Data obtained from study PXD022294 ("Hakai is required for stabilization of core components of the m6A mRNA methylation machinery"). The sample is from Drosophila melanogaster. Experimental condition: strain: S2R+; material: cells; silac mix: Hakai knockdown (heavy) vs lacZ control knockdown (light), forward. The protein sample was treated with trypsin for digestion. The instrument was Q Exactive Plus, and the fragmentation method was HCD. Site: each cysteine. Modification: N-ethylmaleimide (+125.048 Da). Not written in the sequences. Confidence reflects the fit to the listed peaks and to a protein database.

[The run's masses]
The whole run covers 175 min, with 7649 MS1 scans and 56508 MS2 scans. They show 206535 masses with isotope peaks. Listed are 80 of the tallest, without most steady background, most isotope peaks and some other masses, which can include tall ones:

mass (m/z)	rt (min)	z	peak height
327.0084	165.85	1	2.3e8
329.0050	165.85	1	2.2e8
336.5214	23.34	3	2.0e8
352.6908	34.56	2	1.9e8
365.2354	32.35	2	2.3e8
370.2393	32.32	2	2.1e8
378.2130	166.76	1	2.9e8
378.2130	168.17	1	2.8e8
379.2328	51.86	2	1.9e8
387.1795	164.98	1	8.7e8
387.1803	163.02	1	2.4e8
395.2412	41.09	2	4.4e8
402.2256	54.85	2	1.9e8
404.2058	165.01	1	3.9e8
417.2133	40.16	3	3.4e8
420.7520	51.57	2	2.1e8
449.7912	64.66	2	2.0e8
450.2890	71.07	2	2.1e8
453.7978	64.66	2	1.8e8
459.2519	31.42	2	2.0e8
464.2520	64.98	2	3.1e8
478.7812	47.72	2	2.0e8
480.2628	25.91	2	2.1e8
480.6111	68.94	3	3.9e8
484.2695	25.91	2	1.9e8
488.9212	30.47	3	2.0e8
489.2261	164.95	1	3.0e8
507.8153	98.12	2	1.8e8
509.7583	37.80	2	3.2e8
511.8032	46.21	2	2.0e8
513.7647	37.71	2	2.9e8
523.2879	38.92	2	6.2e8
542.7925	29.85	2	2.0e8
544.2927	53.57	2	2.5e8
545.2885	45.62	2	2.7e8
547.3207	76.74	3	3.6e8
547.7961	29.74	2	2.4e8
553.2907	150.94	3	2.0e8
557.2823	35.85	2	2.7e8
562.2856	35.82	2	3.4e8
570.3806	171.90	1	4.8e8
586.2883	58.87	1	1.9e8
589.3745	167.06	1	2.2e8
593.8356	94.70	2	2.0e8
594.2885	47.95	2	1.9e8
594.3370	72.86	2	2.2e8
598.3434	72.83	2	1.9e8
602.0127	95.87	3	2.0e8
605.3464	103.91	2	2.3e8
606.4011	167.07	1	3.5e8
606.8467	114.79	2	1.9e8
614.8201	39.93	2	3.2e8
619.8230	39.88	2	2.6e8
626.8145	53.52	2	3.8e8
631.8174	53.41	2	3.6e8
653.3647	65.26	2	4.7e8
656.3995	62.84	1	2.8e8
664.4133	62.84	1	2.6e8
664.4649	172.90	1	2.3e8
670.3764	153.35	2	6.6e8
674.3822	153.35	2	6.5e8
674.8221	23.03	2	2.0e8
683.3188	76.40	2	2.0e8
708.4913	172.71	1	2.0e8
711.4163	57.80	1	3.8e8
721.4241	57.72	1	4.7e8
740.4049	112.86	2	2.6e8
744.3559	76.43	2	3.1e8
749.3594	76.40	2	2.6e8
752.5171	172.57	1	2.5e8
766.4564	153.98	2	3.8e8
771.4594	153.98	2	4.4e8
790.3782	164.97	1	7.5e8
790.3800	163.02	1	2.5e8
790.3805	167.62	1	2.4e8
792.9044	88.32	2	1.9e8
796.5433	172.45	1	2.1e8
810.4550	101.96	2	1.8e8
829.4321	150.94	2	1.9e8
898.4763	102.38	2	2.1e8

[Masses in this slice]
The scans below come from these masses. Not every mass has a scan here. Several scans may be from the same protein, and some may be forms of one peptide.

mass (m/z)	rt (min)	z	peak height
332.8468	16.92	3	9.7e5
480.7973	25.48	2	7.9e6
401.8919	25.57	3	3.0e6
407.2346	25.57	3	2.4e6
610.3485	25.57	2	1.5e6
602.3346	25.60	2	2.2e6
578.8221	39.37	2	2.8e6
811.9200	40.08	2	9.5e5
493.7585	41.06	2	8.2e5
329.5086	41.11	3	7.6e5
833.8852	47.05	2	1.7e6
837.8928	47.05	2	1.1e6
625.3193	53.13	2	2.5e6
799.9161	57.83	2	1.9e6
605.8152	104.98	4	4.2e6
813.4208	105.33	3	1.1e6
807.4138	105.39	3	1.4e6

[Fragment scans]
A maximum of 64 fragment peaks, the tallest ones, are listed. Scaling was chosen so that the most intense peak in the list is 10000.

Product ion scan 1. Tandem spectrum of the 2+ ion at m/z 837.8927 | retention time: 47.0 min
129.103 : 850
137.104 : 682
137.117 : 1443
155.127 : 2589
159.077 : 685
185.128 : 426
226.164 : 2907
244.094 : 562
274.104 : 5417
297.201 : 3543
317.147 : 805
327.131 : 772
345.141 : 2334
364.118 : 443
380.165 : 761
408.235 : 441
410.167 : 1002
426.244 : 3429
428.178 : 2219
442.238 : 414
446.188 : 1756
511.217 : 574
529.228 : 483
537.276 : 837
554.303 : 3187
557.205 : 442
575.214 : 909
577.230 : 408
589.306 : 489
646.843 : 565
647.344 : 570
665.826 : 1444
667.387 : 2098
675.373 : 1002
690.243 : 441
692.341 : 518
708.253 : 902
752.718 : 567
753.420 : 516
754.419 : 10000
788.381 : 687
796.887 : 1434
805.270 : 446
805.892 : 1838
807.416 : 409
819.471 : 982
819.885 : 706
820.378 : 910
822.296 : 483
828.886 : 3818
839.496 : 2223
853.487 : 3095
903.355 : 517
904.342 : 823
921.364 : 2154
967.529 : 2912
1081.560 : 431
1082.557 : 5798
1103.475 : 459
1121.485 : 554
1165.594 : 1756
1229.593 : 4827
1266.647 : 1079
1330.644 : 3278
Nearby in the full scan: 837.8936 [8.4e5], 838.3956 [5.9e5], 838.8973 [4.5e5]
Fragment matches:
- y1 +K[+8.0142], 155.13
- y2 +A, 226.16
- y3 +A, 297.20
- y4 +E, 426.24
- y5 +Q, 554.30
- y6 +L, 667.39
- y7 +S, 754.42
- y8 +V, 853.49
- y9 +N, 967.53
- y10 +D, 1082.56
- y11 +M[+15.9949], 1229.59
- y12 +T, 1330.64
- y12²⁺, 665.83
- b2 +TG, 159.08
- b3 +D, 274.10
- b4 +A, 345.14
- b5 +T, 446.19
- b7 +M[+15.9949]D, 708.25
- b8 +N, 822.30
- b9 +V, 921.36
- b11 +SL, 1121.49
- y1-H2O, 137.12
- y4-H2O, 408.24
- y5-NH3, 537.28
- y11-CH4SO, 1165.59
- y12-CH4SO, 1266.65
- y13-H2O²⁺, 692.34
- b4-H2O, 327.13
- b5-H2O, 428.18
- b6-CH4SO, 529.23
- b6-H2O, 575.21
- b7-H2O, 690.24
- b8-NH3, 805.27
- b9-H2O, 903.36
- b9-NH3, 904.34
- b11-H2O, 1103.48
- a4, 317.15
- p-CH4SO²⁺, 805.89
- p-H2O²⁺, 828.89
- internal GDA, 244.09
- internal TM[+15.9949]D, 364.12
Plausible peptides:
1) TGDATM[+15.9949]DNVSLQEAAK[+8.0142], probability 99%
From: Uncharacterized protein, isoform D (Dmel\CG8478, E1JIH4)

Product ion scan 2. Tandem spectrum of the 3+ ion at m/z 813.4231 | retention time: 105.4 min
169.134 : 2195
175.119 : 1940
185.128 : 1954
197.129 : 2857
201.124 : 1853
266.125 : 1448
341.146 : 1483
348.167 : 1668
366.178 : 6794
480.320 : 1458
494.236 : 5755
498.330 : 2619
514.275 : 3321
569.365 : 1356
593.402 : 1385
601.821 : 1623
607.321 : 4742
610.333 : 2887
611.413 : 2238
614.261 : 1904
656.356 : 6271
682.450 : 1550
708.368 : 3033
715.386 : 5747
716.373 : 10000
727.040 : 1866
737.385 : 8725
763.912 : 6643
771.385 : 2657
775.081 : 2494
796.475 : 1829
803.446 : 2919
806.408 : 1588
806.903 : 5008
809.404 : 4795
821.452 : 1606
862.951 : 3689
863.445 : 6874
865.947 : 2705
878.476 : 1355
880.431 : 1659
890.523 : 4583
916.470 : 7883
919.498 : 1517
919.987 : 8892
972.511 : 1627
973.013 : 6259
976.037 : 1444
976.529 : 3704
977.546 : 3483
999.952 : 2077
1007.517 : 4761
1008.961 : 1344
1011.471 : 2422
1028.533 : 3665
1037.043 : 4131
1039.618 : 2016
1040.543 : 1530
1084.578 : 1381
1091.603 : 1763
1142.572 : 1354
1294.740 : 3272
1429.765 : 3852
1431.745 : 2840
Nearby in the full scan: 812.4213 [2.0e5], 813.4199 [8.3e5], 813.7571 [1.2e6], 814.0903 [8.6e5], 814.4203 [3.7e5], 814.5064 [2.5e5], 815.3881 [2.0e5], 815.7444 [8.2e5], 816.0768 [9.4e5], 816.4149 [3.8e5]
Fragment matches:
- y4, 514.28
- y7 +PLR[+10.0083], 890.52
- y9 +NS, 1091.60
- y10²⁺ +Q, 610.33
- y12 +PD, 1431.75
- y12²⁺, 716.37
- y14²⁺ +GE, 809.40
- y15²⁺ +I, 865.95
- y16²⁺ +T, 916.47
- y17²⁺ +L, 973.01
- y18²⁺ +Q, 1037.04
- y19³⁺ +H, 737.39
- y20³⁺ +L, 775.08
- b3 +DLH, 366.18
- b4 +Q, 494.24
- b5 +L, 607.32
- b6 +T, 708.37
- b7 +I, 821.45
- b8 +G, 878.48
- b9 +E, 1007.52
- b20²⁺, 1142.57
- y10-NH3²⁺, 601.82
- y18-NH3²⁺, 1028.53
- b3-H2O, 348.17
- b7-H2O, 803.45
- a2, 201.12
- internal HQ, 266.13
- internal PDQ, 341.15
Plausible peptides:
1) DLHQLTIGEPDQNSPLR[+10.0083]PFDK[+8.0142], probability 99%
From: Uncharacterized protein, isoform D (Dmel\CG8478, E1JIH4)

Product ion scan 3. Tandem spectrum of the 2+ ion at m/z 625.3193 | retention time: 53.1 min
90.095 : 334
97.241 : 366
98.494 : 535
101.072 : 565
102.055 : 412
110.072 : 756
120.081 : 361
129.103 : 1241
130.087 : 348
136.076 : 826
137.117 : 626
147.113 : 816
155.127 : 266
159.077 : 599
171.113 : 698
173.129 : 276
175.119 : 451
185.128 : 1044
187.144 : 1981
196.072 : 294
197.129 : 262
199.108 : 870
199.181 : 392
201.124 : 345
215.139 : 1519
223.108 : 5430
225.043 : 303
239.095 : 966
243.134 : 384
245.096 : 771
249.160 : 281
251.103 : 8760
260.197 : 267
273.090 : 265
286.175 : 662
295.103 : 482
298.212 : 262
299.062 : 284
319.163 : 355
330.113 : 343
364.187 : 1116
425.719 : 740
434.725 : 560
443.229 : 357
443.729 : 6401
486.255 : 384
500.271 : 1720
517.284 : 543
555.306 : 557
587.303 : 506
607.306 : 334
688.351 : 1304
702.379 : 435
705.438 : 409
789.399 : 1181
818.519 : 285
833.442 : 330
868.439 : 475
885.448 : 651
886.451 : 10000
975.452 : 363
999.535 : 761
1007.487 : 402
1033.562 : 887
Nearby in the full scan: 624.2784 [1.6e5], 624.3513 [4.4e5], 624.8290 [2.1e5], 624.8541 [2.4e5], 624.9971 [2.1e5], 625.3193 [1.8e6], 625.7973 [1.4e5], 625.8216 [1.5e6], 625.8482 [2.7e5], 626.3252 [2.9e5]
Fragment matches:
- y1 +R[+10.0083], 185.13
- y2 +T, 286.18
- y4 +AE, 486.26
- y5 +T, 587.30
- y6 +T, 688.35
- y7 +T, 789.40
- y8 +P, 886.45
- y8²⁺, 443.73
- y9 +L, 999.54
- y9²⁺, 500.27
- b2 +SY, 251.10
- b3 +L, 364.19
- y8-H2O, 868.44
- y8-H2O²⁺, 434.73
- b4-H2O, 443.23
- a2, 223.11
- internal PT-CO, 171.11
- internal PT, 199.11
- Imm-E, 102.06
- Imm-Y, 136.08
Plausible peptides:
1) SYLPTTTAETR[+10.0083], probability 99%
From: Uncharacterized protein, isoform D (Dmel\CG8478, E1JIH4)

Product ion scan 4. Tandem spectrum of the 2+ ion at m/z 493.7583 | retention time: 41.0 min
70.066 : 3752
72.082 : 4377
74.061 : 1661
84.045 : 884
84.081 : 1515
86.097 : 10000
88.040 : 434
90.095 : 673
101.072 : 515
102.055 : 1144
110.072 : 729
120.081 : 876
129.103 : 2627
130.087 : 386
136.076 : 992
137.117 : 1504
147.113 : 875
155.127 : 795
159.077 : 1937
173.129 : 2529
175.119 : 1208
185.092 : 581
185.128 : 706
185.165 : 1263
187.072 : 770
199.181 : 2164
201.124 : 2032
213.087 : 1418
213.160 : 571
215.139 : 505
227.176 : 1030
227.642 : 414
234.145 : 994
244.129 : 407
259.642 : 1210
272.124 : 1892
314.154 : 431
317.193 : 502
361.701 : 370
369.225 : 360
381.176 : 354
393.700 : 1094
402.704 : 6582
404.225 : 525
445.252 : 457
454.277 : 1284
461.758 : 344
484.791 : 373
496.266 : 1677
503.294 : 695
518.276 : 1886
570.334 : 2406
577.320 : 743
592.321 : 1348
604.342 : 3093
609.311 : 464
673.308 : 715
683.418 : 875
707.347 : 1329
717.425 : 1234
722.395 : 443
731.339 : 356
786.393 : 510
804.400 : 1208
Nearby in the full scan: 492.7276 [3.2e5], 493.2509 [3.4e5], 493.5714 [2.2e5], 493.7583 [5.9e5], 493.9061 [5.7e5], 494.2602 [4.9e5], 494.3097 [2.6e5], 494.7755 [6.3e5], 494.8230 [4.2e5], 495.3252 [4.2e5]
Fragment matches:
- y1 +R, 175.12
- y5, 673.31
- y6 +L, 786.39
- y6²⁺, 393.70
- b2 +SL, 201.12
- y5-CH4SO, 609.31
- y6-CH4SO, 722.40
- y6-CH4SO²⁺, 361.70
- a2, 173.13
- p-CH4SO²⁺, 461.76
- Imm-V, 72.08
- Imm-L/I, 86.10
- Imm-D, 88.04
- Imm-H, 110.07
Plausible peptides:
1) SLLDVHM[+15.9949]R, probability 90%
From: Uncharacterized protein, isoform D (Dmel\CG8478, E1JIH4)

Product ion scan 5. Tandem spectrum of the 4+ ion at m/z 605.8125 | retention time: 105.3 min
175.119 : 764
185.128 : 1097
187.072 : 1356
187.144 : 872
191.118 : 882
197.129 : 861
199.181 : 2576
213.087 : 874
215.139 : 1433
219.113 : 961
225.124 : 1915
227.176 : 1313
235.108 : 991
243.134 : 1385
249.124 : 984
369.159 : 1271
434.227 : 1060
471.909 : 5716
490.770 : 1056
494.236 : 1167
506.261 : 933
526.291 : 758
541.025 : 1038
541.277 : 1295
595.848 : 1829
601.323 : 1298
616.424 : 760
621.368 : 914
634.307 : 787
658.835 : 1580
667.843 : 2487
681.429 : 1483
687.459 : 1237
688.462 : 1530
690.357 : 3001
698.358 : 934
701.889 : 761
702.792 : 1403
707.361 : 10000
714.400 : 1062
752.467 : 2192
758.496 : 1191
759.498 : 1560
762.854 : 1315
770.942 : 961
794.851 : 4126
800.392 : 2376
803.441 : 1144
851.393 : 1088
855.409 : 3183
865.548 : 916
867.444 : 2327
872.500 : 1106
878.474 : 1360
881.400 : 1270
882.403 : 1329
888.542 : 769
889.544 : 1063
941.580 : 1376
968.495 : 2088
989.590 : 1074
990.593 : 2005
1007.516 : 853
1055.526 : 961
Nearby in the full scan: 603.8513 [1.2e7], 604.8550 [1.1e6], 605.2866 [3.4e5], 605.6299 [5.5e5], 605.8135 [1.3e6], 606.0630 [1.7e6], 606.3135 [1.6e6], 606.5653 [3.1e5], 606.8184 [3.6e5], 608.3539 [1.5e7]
Against scan 2, the neutral mass is about 18.03 Da lighter. Recurring here: scan 2's b4, b8 and b9. Shifted by that mass, divided by the ion's charge: scan 2's y7 to 872.50, y10²⁺ to 601.32, y12²⁺ to 707.36, y14²⁺ to 800.39.
Fragment matches:
- y4, 506.26
- y7 +PLR, 872.50
- y10²⁺ +QNS, 601.32
- y11²⁺ +D, 658.84
- y12²⁺ +P, 707.36
- y12³⁺, 471.91
- y14²⁺ +GE, 800.39
- b4, 494.24
- b8, 878.47
- b9 +E, 1007.52
- y12-H2O²⁺, 698.36
- b6-H2O, 690.36
- b7-H2O, 803.44
Plausible peptides:
1) DLHQLTIGEPDQNSPLRPFDK, probability 90%
From: Uncharacterized protein, isoform D (Dmel\CG8478, E1JIH4)

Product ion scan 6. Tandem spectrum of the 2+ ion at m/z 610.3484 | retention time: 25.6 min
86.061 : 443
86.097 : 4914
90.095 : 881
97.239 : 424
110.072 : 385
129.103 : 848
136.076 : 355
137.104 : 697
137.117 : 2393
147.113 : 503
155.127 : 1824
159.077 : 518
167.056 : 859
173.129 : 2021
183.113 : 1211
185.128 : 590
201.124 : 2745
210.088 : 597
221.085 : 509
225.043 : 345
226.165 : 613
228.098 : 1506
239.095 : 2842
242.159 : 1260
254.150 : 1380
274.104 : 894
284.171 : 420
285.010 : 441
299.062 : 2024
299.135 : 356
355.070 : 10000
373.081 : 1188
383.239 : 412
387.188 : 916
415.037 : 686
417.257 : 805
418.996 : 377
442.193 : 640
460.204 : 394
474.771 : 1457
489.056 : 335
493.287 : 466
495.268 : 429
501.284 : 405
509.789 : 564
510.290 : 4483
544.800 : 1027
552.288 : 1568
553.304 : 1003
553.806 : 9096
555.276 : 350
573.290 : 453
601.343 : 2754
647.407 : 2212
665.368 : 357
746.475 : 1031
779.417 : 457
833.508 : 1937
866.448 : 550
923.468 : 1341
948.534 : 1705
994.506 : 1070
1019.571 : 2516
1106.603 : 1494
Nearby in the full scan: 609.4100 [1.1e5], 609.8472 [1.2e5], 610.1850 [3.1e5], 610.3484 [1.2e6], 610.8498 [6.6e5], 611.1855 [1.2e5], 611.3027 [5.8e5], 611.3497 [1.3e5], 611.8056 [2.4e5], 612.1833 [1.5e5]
Fragment matches:
- y1 +K[+8.0142], 155.13
- y2 +S, 242.16
- y6, 647.41
- y7 +V, 746.48
- y8 +S, 833.51
- y8²⁺, 417.26
- y9 +D, 948.53
- y9²⁺, 474.77
- y10 +A, 1019.57
- y10²⁺, 510.29
- y11 +S, 1106.60
- y11²⁺, 553.81
- b2 +IS, 201.12
- b4 +AD, 387.19
- b6 +SV, 573.29
- y1-H2O, 137.12
- y5-H2O, 493.29
- y10-H2O²⁺, 501.28
- y11-H2O²⁺, 544.80
- b2-H2O, 183.11
- b3-H2O, 254.15
- b6-H2O, 555.28
- a2, 173.13
- p-H2O²⁺, 601.34
- internal SA, 159.08
- internal SAD, 274.10
- Imm-L/I, 86.10
Plausible peptides:
1) ISADSVK[+8.0142]PATSK[+8.0142], probability 99%
From: Uncharacterized protein, isoform D (Dmel\CG8478, E1JIH4)

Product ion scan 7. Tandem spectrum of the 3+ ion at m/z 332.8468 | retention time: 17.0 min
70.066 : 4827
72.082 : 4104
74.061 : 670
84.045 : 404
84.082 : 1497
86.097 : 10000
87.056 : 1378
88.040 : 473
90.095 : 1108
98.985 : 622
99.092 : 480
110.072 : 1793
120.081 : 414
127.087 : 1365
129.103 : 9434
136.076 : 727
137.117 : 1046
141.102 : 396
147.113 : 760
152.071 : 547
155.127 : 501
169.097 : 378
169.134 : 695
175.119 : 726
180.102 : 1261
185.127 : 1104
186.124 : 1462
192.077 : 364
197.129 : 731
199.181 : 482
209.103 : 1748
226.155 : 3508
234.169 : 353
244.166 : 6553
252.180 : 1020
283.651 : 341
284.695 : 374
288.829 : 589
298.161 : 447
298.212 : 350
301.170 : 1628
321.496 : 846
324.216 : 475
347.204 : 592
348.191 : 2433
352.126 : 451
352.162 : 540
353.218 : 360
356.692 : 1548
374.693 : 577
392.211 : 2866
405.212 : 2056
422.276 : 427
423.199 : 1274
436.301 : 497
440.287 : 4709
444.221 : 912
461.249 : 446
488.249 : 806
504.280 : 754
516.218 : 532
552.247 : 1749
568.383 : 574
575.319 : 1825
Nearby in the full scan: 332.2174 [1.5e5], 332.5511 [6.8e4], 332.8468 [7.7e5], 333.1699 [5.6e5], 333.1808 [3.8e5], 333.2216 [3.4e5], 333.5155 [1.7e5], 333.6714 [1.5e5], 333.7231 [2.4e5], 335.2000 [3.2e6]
Fragment matches:
- y1 +R[+10.0083], 185.13
- y2 +Y, 348.19
- y4 +GV, 504.28
- y5 +A, 575.32
- y6²⁺ +H, 356.69
- y7²⁺ +A, 392.21
- a1, 87.06
- a2, 186.12
- Imm-V, 72.08
- Imm-H, 110.07
- Imm-Y, 136.08
Plausible peptides:
1) NVAHAGVYR[+10.0083], probability 80%
From: Uncharacterized protein, isoform D (Dmel\CG8478, E1JIH4), if the peptide is right

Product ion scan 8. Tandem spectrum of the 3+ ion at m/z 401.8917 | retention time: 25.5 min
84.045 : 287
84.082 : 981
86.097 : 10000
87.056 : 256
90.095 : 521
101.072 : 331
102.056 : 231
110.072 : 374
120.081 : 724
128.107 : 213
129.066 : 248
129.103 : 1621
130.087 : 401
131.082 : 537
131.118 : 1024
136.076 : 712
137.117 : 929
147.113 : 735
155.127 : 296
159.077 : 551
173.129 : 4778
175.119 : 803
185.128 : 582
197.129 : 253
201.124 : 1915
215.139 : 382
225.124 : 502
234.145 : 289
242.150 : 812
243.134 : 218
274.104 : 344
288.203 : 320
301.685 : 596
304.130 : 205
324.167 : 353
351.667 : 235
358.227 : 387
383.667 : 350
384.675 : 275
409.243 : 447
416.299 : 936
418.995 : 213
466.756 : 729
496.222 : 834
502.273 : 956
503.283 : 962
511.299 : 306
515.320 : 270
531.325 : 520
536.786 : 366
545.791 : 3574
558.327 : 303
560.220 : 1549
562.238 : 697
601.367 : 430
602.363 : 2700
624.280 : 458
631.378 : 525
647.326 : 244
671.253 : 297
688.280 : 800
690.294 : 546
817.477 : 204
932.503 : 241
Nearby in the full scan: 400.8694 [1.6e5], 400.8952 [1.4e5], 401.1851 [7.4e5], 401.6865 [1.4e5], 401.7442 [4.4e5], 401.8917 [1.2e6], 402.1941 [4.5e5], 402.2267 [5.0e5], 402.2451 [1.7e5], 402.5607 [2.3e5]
Against scan 6, this peptide measures about 16.03 Da lighter. Recurring here: that scan's b2. Shifted by that mass, divided by the ion's charge: that scan's y6 to 631.38, y8 to 817.48, y8²⁺ to 409.24, y9 to 932.50, y9²⁺ to 466.76.
Fragment matches:
- y1 +K, 147.11
- y2 +S, 234.15
- y5 +PAT, 503.28
- y6 +K, 631.38
- y8 +SV, 817.48
- y8²⁺, 409.24
- y9 +D, 932.50
- y9²⁺, 466.76
- y10²⁺ +A, 502.27
- y11²⁺ +S, 545.79
- b2 +IS, 201.12
- y1-H2O, 129.10
- y1-NH3, 130.09
- y11-H2O²⁺, 536.79
- a2, 173.13
- internal SA-CO, 131.08
- internal SA, 159.08
- internal SAD, 274.10
- Imm-K-NH3, 84.08
- Imm-L/I, 86.10
Plausible peptides:
1) ISADSVKPATSK, probability 99%
From: Uncharacterized protein, isoform D (Dmel\CG8478, E1JIH4)

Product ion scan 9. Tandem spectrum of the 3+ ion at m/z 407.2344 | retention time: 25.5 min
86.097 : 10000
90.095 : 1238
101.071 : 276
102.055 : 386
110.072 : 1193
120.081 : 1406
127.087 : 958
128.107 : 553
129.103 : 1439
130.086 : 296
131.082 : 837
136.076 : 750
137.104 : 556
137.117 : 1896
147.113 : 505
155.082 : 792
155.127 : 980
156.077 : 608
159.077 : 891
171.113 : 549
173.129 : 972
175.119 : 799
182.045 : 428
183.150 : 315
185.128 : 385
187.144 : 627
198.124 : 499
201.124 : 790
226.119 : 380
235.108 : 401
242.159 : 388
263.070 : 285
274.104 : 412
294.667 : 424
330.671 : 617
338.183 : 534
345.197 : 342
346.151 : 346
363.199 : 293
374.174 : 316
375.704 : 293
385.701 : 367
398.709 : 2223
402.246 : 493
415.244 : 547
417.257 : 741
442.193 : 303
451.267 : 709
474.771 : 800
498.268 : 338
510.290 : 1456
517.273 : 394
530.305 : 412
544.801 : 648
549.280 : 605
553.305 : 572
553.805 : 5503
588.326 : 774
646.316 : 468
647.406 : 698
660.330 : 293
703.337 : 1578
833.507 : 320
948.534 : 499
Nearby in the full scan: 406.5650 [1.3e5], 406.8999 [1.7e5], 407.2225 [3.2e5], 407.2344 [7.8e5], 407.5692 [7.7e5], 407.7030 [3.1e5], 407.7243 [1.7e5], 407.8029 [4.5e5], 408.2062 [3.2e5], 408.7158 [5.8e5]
The same neutral mass as scan 6, at another charge and at about the same time. Recurring here: scan 6's y2, y6, y8, y8²⁺, y9, y9²⁺, y10²⁺ and y11²⁺.
Fragment matches:
- y1 +K[+8.0142], 155.13
- y2 +S, 242.16
- y6, 647.41
- y8 +SV, 833.51
- y8²⁺, 417.26
- y9 +D, 948.53
- y9²⁺, 474.77
- y10²⁺ +A, 510.29
- y11²⁺ +S, 553.81
- b2 +IS, 201.12
- y1-H2O, 137.12
- y11-H2O²⁺, 544.80
- a2, 173.13
- internal SA-CO, 131.08
- internal SA, 159.08
- internal SAD, 274.10
- Imm-L/I, 86.10
Plausible peptides:
1) ISADSVK[+8.0142]PATSK[+8.0142], probability 99%
From: Uncharacterized protein, isoform D (Dmel\CG8478, E1JIH4)

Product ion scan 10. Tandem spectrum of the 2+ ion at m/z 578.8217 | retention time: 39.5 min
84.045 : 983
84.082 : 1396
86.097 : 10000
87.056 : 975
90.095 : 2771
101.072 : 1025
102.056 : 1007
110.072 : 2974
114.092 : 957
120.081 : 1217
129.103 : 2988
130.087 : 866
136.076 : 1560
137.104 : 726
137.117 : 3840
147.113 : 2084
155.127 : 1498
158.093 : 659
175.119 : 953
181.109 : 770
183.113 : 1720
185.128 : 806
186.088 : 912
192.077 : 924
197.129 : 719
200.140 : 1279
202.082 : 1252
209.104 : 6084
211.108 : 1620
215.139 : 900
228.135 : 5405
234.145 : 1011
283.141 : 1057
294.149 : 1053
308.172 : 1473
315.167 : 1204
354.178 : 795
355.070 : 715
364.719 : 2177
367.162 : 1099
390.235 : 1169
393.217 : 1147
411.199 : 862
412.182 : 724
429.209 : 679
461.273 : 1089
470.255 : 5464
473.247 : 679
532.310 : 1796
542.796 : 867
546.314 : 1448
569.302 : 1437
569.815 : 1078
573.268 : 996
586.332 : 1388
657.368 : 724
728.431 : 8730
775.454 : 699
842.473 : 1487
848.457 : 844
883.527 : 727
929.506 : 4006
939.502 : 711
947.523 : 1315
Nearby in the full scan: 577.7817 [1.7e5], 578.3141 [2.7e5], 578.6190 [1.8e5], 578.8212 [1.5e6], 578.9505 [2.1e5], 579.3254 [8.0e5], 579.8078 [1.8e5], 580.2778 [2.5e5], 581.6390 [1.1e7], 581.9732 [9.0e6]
Fragment matches:
- y1 +K, 147.11
- y2 +S, 234.15
- y4 +GV, 390.24
- y5 +A, 461.27
- y6 +A, 532.31
- y8 +PV, 728.43
- y8²⁺, 364.72
- y9 +N, 842.47
- y10 +S, 929.51
- b2 +LN, 228.14
- b3 +S, 315.17
- b4 +N, 429.21
- y1-H2O, 129.10
- y1-NH3, 130.09
- b2-NH3, 211.11
- b4-H2O, 411.20
- b4-NH3, 412.18
- a2, 200.14
- p-H2O²⁺, 569.82
- internal PV, 197.13
- internal NS, 202.08
- Imm-K-NH3, 84.08
- Imm-L/I, 86.10
- Imm-N, 87.06
Plausible peptides:
1) LNSNPVAAGVSK, probability 99%
From: Uncharacterized protein, isoform D (Dmel\CG8478, E1JIH4)

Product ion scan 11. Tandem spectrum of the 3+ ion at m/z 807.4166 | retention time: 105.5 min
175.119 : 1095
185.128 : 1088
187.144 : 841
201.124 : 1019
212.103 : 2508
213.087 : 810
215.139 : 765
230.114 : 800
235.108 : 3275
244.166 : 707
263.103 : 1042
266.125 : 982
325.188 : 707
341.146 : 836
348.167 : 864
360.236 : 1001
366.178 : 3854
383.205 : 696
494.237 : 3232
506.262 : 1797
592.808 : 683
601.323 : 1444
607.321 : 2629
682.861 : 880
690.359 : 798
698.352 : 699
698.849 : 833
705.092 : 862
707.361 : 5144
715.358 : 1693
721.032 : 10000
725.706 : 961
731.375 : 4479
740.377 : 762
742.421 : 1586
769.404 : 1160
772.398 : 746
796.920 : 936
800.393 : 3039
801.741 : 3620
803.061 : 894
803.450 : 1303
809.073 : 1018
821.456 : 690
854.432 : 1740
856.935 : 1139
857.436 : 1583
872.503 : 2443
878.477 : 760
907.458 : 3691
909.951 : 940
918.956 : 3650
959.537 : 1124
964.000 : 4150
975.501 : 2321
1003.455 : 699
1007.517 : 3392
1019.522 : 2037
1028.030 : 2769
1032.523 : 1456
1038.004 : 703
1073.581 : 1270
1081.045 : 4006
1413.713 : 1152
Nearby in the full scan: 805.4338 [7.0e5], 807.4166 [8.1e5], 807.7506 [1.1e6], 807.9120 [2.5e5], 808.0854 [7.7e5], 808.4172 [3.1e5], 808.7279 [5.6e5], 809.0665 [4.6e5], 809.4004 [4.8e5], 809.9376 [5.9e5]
The same neutral mass as scan 5, at another charge and at about the same time. Shared peaks include scan 5's b4, b8, b9, y4, y7, y10²⁺, y12²⁺ and y14²⁺.
Fragment matches:
- y4, 506.26
- y7 +PLR, 872.50
- y8 +S, 959.54
- y9 +N, 1073.58
- y10²⁺ +Q, 601.32
- y12 +PD, 1413.71
- y12²⁺, 707.36
- y14²⁺ +GE, 800.39
- y15²⁺ +I, 856.94
- y16²⁺ +T, 907.46
- y17²⁺ +L, 964.00
- y18²⁺ +Q, 1028.03
- y19³⁺ +H, 731.38
- b3 +DLH, 366.18
- b4 +Q, 494.24
- b5 +L, 607.32
- b7 +TI, 821.46
- b8 +G, 878.48
- b9 +E, 1007.52
- y10-NH3²⁺, 592.81
- y12-H2O²⁺, 698.35
- y12-NH3²⁺, 698.85
- y18-NH3²⁺, 1019.52
- b3-H2O, 348.17
- b6-H2O, 690.36
- b7-H2O, 803.45
- a2, 201.12
- p-NH3³⁺, 801.74
- internal LT-CO, 187.14
- internal PD, 213.09
- internal LT, 215.14
- internal FD-CO, 235.11
- internal FD, 263.10
- internal HQ, 266.13
- internal PDQ, 341.15
- y15²⁺ isotope, 857.44
Plausible peptides:
1) DLHQLTIGEPDQNSPLRPFDK, probability 99%
From: Uncharacterized protein, isoform D (Dmel\CG8478, E1JIH4)

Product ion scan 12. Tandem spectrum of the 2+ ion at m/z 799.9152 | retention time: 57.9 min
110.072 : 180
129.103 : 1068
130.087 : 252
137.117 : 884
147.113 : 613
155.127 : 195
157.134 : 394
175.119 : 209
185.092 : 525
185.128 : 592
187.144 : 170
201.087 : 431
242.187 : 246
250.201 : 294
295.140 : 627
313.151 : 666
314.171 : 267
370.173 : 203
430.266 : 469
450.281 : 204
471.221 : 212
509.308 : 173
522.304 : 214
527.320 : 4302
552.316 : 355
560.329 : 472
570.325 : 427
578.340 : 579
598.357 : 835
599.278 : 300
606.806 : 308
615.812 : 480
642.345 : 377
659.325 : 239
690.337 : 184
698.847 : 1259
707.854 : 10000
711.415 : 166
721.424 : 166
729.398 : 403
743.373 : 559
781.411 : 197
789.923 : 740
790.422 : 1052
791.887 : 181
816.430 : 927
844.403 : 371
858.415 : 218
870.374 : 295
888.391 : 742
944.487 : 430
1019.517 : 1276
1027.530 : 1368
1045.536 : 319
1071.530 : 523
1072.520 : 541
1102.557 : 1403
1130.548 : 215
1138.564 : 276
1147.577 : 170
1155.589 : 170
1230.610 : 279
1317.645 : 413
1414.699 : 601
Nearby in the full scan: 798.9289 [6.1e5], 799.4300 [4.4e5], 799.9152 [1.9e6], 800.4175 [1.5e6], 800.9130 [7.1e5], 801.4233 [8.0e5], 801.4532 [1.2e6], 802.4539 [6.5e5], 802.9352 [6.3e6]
Fragment matches:
- y1 +K, 147.11
- y4 +PSV, 430.27
- y5 +P, 527.32
- y6 +A, 598.36
- y7 +M, 729.40
- y8 +S, 816.43
- y9 +Q, 944.49
- y10 +T, 1045.54
- y11 +G, 1102.56
- y12 +Q, 1230.61
- y12²⁺, 615.81
- y13 +S, 1317.65
- y13²⁺, 659.33
- y14 +P, 1414.70
- y14²⁺, 707.85
- y15²⁺ +A, 743.37
- b2 +LA, 185.13
- b11, 1072.52
- y1-H2O, 129.10
- y1-NH3, 130.09
- y5-H2O, 509.31
- y10-H2O, 1027.53
- y12-H2O²⁺, 606.81
- y14-H2O²⁺, 698.85
- a2, 157.13
- internal PS, 185.09
- internal PSQ-H2O, 295.14
- internal PSQ, 313.15
- internal PSQG, 370.17
- internal PSQGT, 471.22
- internal PSQGTQ, 599.28
Plausible peptides:
1) LAPSQGTQSMAPPSVK, probability 99%
From: Uncharacterized protein, isoform D (Dmel\CG8478, E1JIH4)

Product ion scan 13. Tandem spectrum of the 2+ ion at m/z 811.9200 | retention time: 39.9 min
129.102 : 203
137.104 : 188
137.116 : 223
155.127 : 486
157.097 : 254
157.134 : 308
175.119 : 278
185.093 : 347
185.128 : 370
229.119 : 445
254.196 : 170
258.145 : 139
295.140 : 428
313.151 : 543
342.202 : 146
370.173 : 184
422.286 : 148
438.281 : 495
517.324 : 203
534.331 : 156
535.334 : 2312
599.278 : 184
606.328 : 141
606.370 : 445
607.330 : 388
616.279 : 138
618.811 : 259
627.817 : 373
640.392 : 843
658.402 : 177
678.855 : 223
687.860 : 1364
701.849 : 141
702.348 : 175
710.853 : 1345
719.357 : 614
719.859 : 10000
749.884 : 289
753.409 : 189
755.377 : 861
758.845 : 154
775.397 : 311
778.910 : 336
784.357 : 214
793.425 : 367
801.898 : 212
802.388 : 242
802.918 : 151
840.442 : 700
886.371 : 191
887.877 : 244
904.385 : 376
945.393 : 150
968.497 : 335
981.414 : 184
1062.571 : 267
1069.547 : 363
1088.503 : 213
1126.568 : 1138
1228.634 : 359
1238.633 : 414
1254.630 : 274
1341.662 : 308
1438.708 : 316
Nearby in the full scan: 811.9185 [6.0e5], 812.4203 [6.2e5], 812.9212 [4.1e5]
Relative to scan 12, this peptide measures about 24.01 Da heavier. Recurring here: scan 12's b2. Shifted by that mass: scan 12's y7 to 753.41, y8 to 840.44, y9 to 968.50, y10 to 1069.55, y11 to 1126.57.
Fragment matches:
- y1 +K[+8.0142], 155.13
- y2 +V, 254.20
- y4 +PS, 438.28
- y5 +P, 535.33
- y6 +A, 606.37
- y7 +M[+15.9949], 753.41
- y8 +S, 840.44
- y9 +Q, 968.50
- y10 +T, 1069.55
- y11 +G, 1126.57
- y12 +Q, 1254.63
- y12²⁺, 627.82
- y13 +S, 1341.66
- y14 +P, 1438.71
- y14²⁺, 719.86
- y15²⁺ +A, 755.38
- b2 +LA, 185.13
- b11, 1088.50
- y1-H2O, 137.12
- y5-H2O, 517.32
- y11-CH4SO, 1062.57
- y12-H2O²⁺, 618.81
- y14-CH4SO²⁺, 687.86
- y14-H2O²⁺, 710.85
- a2, 157.13
- p-H2O²⁺, 802.92
- internal PS-CO, 157.10
- internal PS, 185.09
- internal PSQ-H2O, 295.14
- internal PSQ, 313.15
- internal PSQG, 370.17
- internal PSQGTQ, 599.28
Plausible peptides:
1) LAPSQGTQSM[+15.9949]APPSVK[+8.0142], probability 99%
From: Uncharacterized protein, isoform D (Dmel\CG8478, E1JIH4)

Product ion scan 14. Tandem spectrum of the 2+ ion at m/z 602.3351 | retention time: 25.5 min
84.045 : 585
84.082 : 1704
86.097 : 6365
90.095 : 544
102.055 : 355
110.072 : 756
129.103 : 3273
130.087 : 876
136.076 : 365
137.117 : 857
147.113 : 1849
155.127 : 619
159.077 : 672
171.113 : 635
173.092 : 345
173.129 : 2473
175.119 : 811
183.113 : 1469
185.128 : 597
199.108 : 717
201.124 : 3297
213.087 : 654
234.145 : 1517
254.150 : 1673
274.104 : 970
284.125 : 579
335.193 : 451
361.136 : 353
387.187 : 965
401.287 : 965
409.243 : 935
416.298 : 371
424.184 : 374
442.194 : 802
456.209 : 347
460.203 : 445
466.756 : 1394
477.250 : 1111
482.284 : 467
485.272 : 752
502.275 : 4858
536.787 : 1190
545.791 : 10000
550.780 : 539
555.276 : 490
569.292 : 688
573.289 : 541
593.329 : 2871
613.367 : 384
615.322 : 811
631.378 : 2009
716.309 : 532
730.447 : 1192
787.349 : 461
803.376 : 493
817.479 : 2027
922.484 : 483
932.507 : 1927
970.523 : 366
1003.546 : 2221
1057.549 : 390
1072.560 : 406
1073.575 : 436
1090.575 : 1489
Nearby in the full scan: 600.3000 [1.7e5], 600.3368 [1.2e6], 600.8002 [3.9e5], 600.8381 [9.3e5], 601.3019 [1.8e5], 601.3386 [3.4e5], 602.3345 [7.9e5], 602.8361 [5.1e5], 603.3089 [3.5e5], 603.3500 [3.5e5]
Same neutral mass as scan 8, at another charge and at about the same time. Recurring here: scan 8's y2, y6, y8, y8²⁺, y9, y9²⁺, y10²⁺ and y11²⁺.
Fragment matches:
- y1 +K, 147.11
- y2 +S, 234.15
- y3 +T, 335.19
- y6 +KPA, 631.38
- y7 +V, 730.45
- y8 +S, 817.48
- y8²⁺, 409.24
- y9 +D, 932.51
- y9²⁺, 466.76
- y10 +A, 1003.55
- y10²⁺, 502.28
- y11 +S, 1090.58
- y11²⁺, 545.79
- b2 +IS, 201.12
- b4 +AD, 387.19
- b6 +SV, 573.29
- b10, 970.52
- b11 +S, 1057.55
- y1-H2O, 129.10
- y1-NH3, 130.09
- y5-H2O, 485.27
- y6-H2O, 613.37
- y11-H2O, 1072.56
- y11-H2O²⁺, 536.79
- b2-H2O, 183.11
- b3-H2O, 254.15
- b5-H2O, 456.21
- b6-H2O, 555.28
- b10-NH3²⁺, 477.25
- a2, 173.13
- p-H2O²⁺, 593.33
- internal SA, 159.08
- internal AT, 173.09
- internal SAD, 274.10
- internal SADS, 361.14
- Imm-K-NH3, 84.08
- Imm-L/I, 86.10
Plausible peptides:
1) ISADSVKPATSK, probability 99%
From: Uncharacterized protein, isoform D (Dmel\CG8478, E1JIH4)

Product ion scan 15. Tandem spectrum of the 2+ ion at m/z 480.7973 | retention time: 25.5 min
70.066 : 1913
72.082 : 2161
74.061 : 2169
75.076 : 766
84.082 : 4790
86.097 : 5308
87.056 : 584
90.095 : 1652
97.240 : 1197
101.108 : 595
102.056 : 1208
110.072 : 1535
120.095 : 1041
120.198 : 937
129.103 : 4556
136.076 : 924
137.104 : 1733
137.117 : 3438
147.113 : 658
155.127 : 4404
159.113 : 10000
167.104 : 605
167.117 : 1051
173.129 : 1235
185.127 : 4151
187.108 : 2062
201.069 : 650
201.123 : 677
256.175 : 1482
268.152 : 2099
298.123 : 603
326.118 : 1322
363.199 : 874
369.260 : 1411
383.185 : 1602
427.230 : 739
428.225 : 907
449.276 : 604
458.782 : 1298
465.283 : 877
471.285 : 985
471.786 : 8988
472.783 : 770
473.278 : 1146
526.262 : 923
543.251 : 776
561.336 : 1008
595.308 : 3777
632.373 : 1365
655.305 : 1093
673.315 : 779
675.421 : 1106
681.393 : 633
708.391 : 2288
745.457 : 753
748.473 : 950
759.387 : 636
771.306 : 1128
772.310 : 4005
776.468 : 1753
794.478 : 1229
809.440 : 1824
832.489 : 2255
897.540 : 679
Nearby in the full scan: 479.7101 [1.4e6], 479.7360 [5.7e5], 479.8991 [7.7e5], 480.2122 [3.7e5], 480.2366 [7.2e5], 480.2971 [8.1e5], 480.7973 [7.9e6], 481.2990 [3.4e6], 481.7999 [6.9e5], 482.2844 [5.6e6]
Fragment matches:
- y5, 561.34
- y6 +A, 632.37
- y7 +L, 745.46
- y8 +S, 832.49
- y2-H2O, 256.18
- a1, 101.11
- p-H2O²⁺, 471.79
- Imm-V, 72.08
- Imm-T, 74.06
- Imm-K-NH3, 84.08
- Imm-L/I, 86.10
Plausible peptides:
1) KSLAVTSVR, probability 80%
From: Uncharacterized protein, isoform D (Dmel\CG8478, E1JIH4), if the peptide is right

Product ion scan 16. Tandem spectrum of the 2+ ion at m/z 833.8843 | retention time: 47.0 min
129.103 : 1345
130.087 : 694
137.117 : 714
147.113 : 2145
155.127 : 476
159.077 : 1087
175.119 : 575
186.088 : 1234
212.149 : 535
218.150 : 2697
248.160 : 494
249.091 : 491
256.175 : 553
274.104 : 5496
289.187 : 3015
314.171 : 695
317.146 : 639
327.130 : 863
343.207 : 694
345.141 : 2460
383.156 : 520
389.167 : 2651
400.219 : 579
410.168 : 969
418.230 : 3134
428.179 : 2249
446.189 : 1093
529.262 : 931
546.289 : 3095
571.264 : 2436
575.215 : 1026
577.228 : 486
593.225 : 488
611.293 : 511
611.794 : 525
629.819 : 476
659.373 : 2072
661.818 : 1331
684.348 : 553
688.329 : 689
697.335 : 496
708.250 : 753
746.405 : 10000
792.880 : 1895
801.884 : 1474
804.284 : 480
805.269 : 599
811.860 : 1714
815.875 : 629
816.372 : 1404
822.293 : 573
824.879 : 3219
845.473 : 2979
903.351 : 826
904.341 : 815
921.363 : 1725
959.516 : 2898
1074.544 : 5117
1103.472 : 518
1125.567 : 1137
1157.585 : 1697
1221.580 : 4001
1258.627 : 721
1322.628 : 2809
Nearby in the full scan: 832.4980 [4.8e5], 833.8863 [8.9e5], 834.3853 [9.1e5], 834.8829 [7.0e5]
Against scan 1, this peptide measures about 8.02 Da lighter. Shared peaks include scan 1's b2, b3, b4, b5, b7, b8 and b9. Shifted by that mass: that scan's y1 to 147.11, y2 to 218.15, y3 to 289.19, y4 to 418.23, y5 to 546.29.
Fragment matches:
- y1 +K, 147.11
- y2 +A, 218.15
- y3 +A, 289.19
- y4 +E, 418.23
- y5 +Q, 546.29
- y6 +L, 659.37
- y7 +S, 746.41
- y8 +V, 845.47
- y9 +N, 959.52
- y10 +D, 1074.54
- y11 +M[+15.9949], 1221.58
- y11²⁺, 611.29
- y12 +T, 1322.63
- y12²⁺, 661.82
- y13²⁺ +A, 697.34
- b2 +TG, 159.08
- b3 +D, 274.10
- b4 +A, 345.14
- b5 +T, 446.19
- b6 +M[+15.9949], 593.23
- b7 +D, 708.25
- b8 +N, 822.29
- b9 +V, 921.36
- y1-H2O, 129.10
- y1-NH3, 130.09
- y4-H2O, 400.22
- y5-NH3, 529.26
- y11-CH4SO, 1157.59
- y12-CH4SO, 1258.63
- y12-CH4SO²⁺, 629.82
- y13-H2O²⁺, 688.33
- b4-H2O, 327.13
- b5-H2O, 428.18
- b6-H2O, 575.22
- b8-H2O, 804.28
- b8-NH3, 805.27
- b9-H2O, 903.35
- b9-NH3, 904.34
- b11-H2O, 1103.47
- a4, 317.15
- p-CH4SO²⁺, 801.88
- p-H2O²⁺, 824.88
- internal TM[+15.9949], 249.09
- y11²⁺ isotope, 611.79
Plausible peptides:
1) TGDATM[+15.9949]DNVSLQEAAK, probability 99%
From: Uncharacterized protein, isoform D (Dmel\CG8478, E1JIH4)

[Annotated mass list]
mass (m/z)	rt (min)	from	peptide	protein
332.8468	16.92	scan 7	NVAHAGVYR[+10.0083] (uncertain)	Uncharacterized protein, isoform D (E1JIH4), if the peptide is right
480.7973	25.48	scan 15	KSLAVTSVR (uncertain)	Uncharacterized protein, isoform D (E1JIH4), if the peptide is right
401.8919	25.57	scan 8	ISADSVKPATSK	Uncharacterized protein, isoform D (E1JIH4)
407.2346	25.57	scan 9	ISADSVK[+8.0142]PATSK[+8.0142]	Uncharacterized protein, isoform D (E1JIH4)
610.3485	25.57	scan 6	ISADSVK[+8.0142]PATSK[+8.0142]	Uncharacterized protein, isoform D (E1JIH4)
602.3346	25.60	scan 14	ISADSVKPATSK	Uncharacterized protein, isoform D (E1JIH4)
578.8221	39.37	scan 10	LNSNPVAAGVSK	Uncharacterized protein, isoform D (E1JIH4)
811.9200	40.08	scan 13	LAPSQGTQSM[+15.9949]APPSVK[+8.0142]	Uncharacterized protein, isoform D (E1JIH4)
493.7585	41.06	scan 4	SLLDVHM[+15.9949]R	Uncharacterized protein, isoform D (E1JIH4)
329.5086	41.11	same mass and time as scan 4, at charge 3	SLLDVHM[+15.9949]R	Uncharacterized protein, isoform D (E1JIH4)
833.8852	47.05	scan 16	TGDATM[+15.9949]DNVSLQEAAK	Uncharacterized protein, isoform D (E1JIH4)
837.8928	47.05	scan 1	TGDATM[+15.9949]DNVSLQEAAK[+8.0142]	Uncharacterized protein, isoform D (E1JIH4)
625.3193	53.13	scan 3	SYLPTTTAETR[+10.0083]	Uncharacterized protein, isoform D (E1JIH4)
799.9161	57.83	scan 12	LAPSQGTQSMAPPSVK	Uncharacterized protein, isoform D (E1JIH4)
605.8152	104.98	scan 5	DLHQLTIGEPDQNSPLRPFDK	Uncharacterized protein, isoform D (E1JIH4)
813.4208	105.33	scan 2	DLHQLTIGEPDQNSPLR[+10.0083]PFDK[+8.0142]	Uncharacterized protein, isoform D (E1JIH4)
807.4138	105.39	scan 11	DLHQLTIGEPDQNSPLRPFDK	Uncharacterized protein, isoform D (E1JIH4)

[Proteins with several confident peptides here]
- Scans 1, 2, 3, 4, 5, 6, 8, 9, 10, 11, 12, 13, 14 and 16: 7 peptides of Uncharacterized protein, isoform D (Dmel\CG8478, E1JIH4). These scans cover residues 83-103, 175-190, 250-261, 288-298, 390-397, 412-423 and 500-515 of its 576 residues. Scans 7 and 15 may belong here too.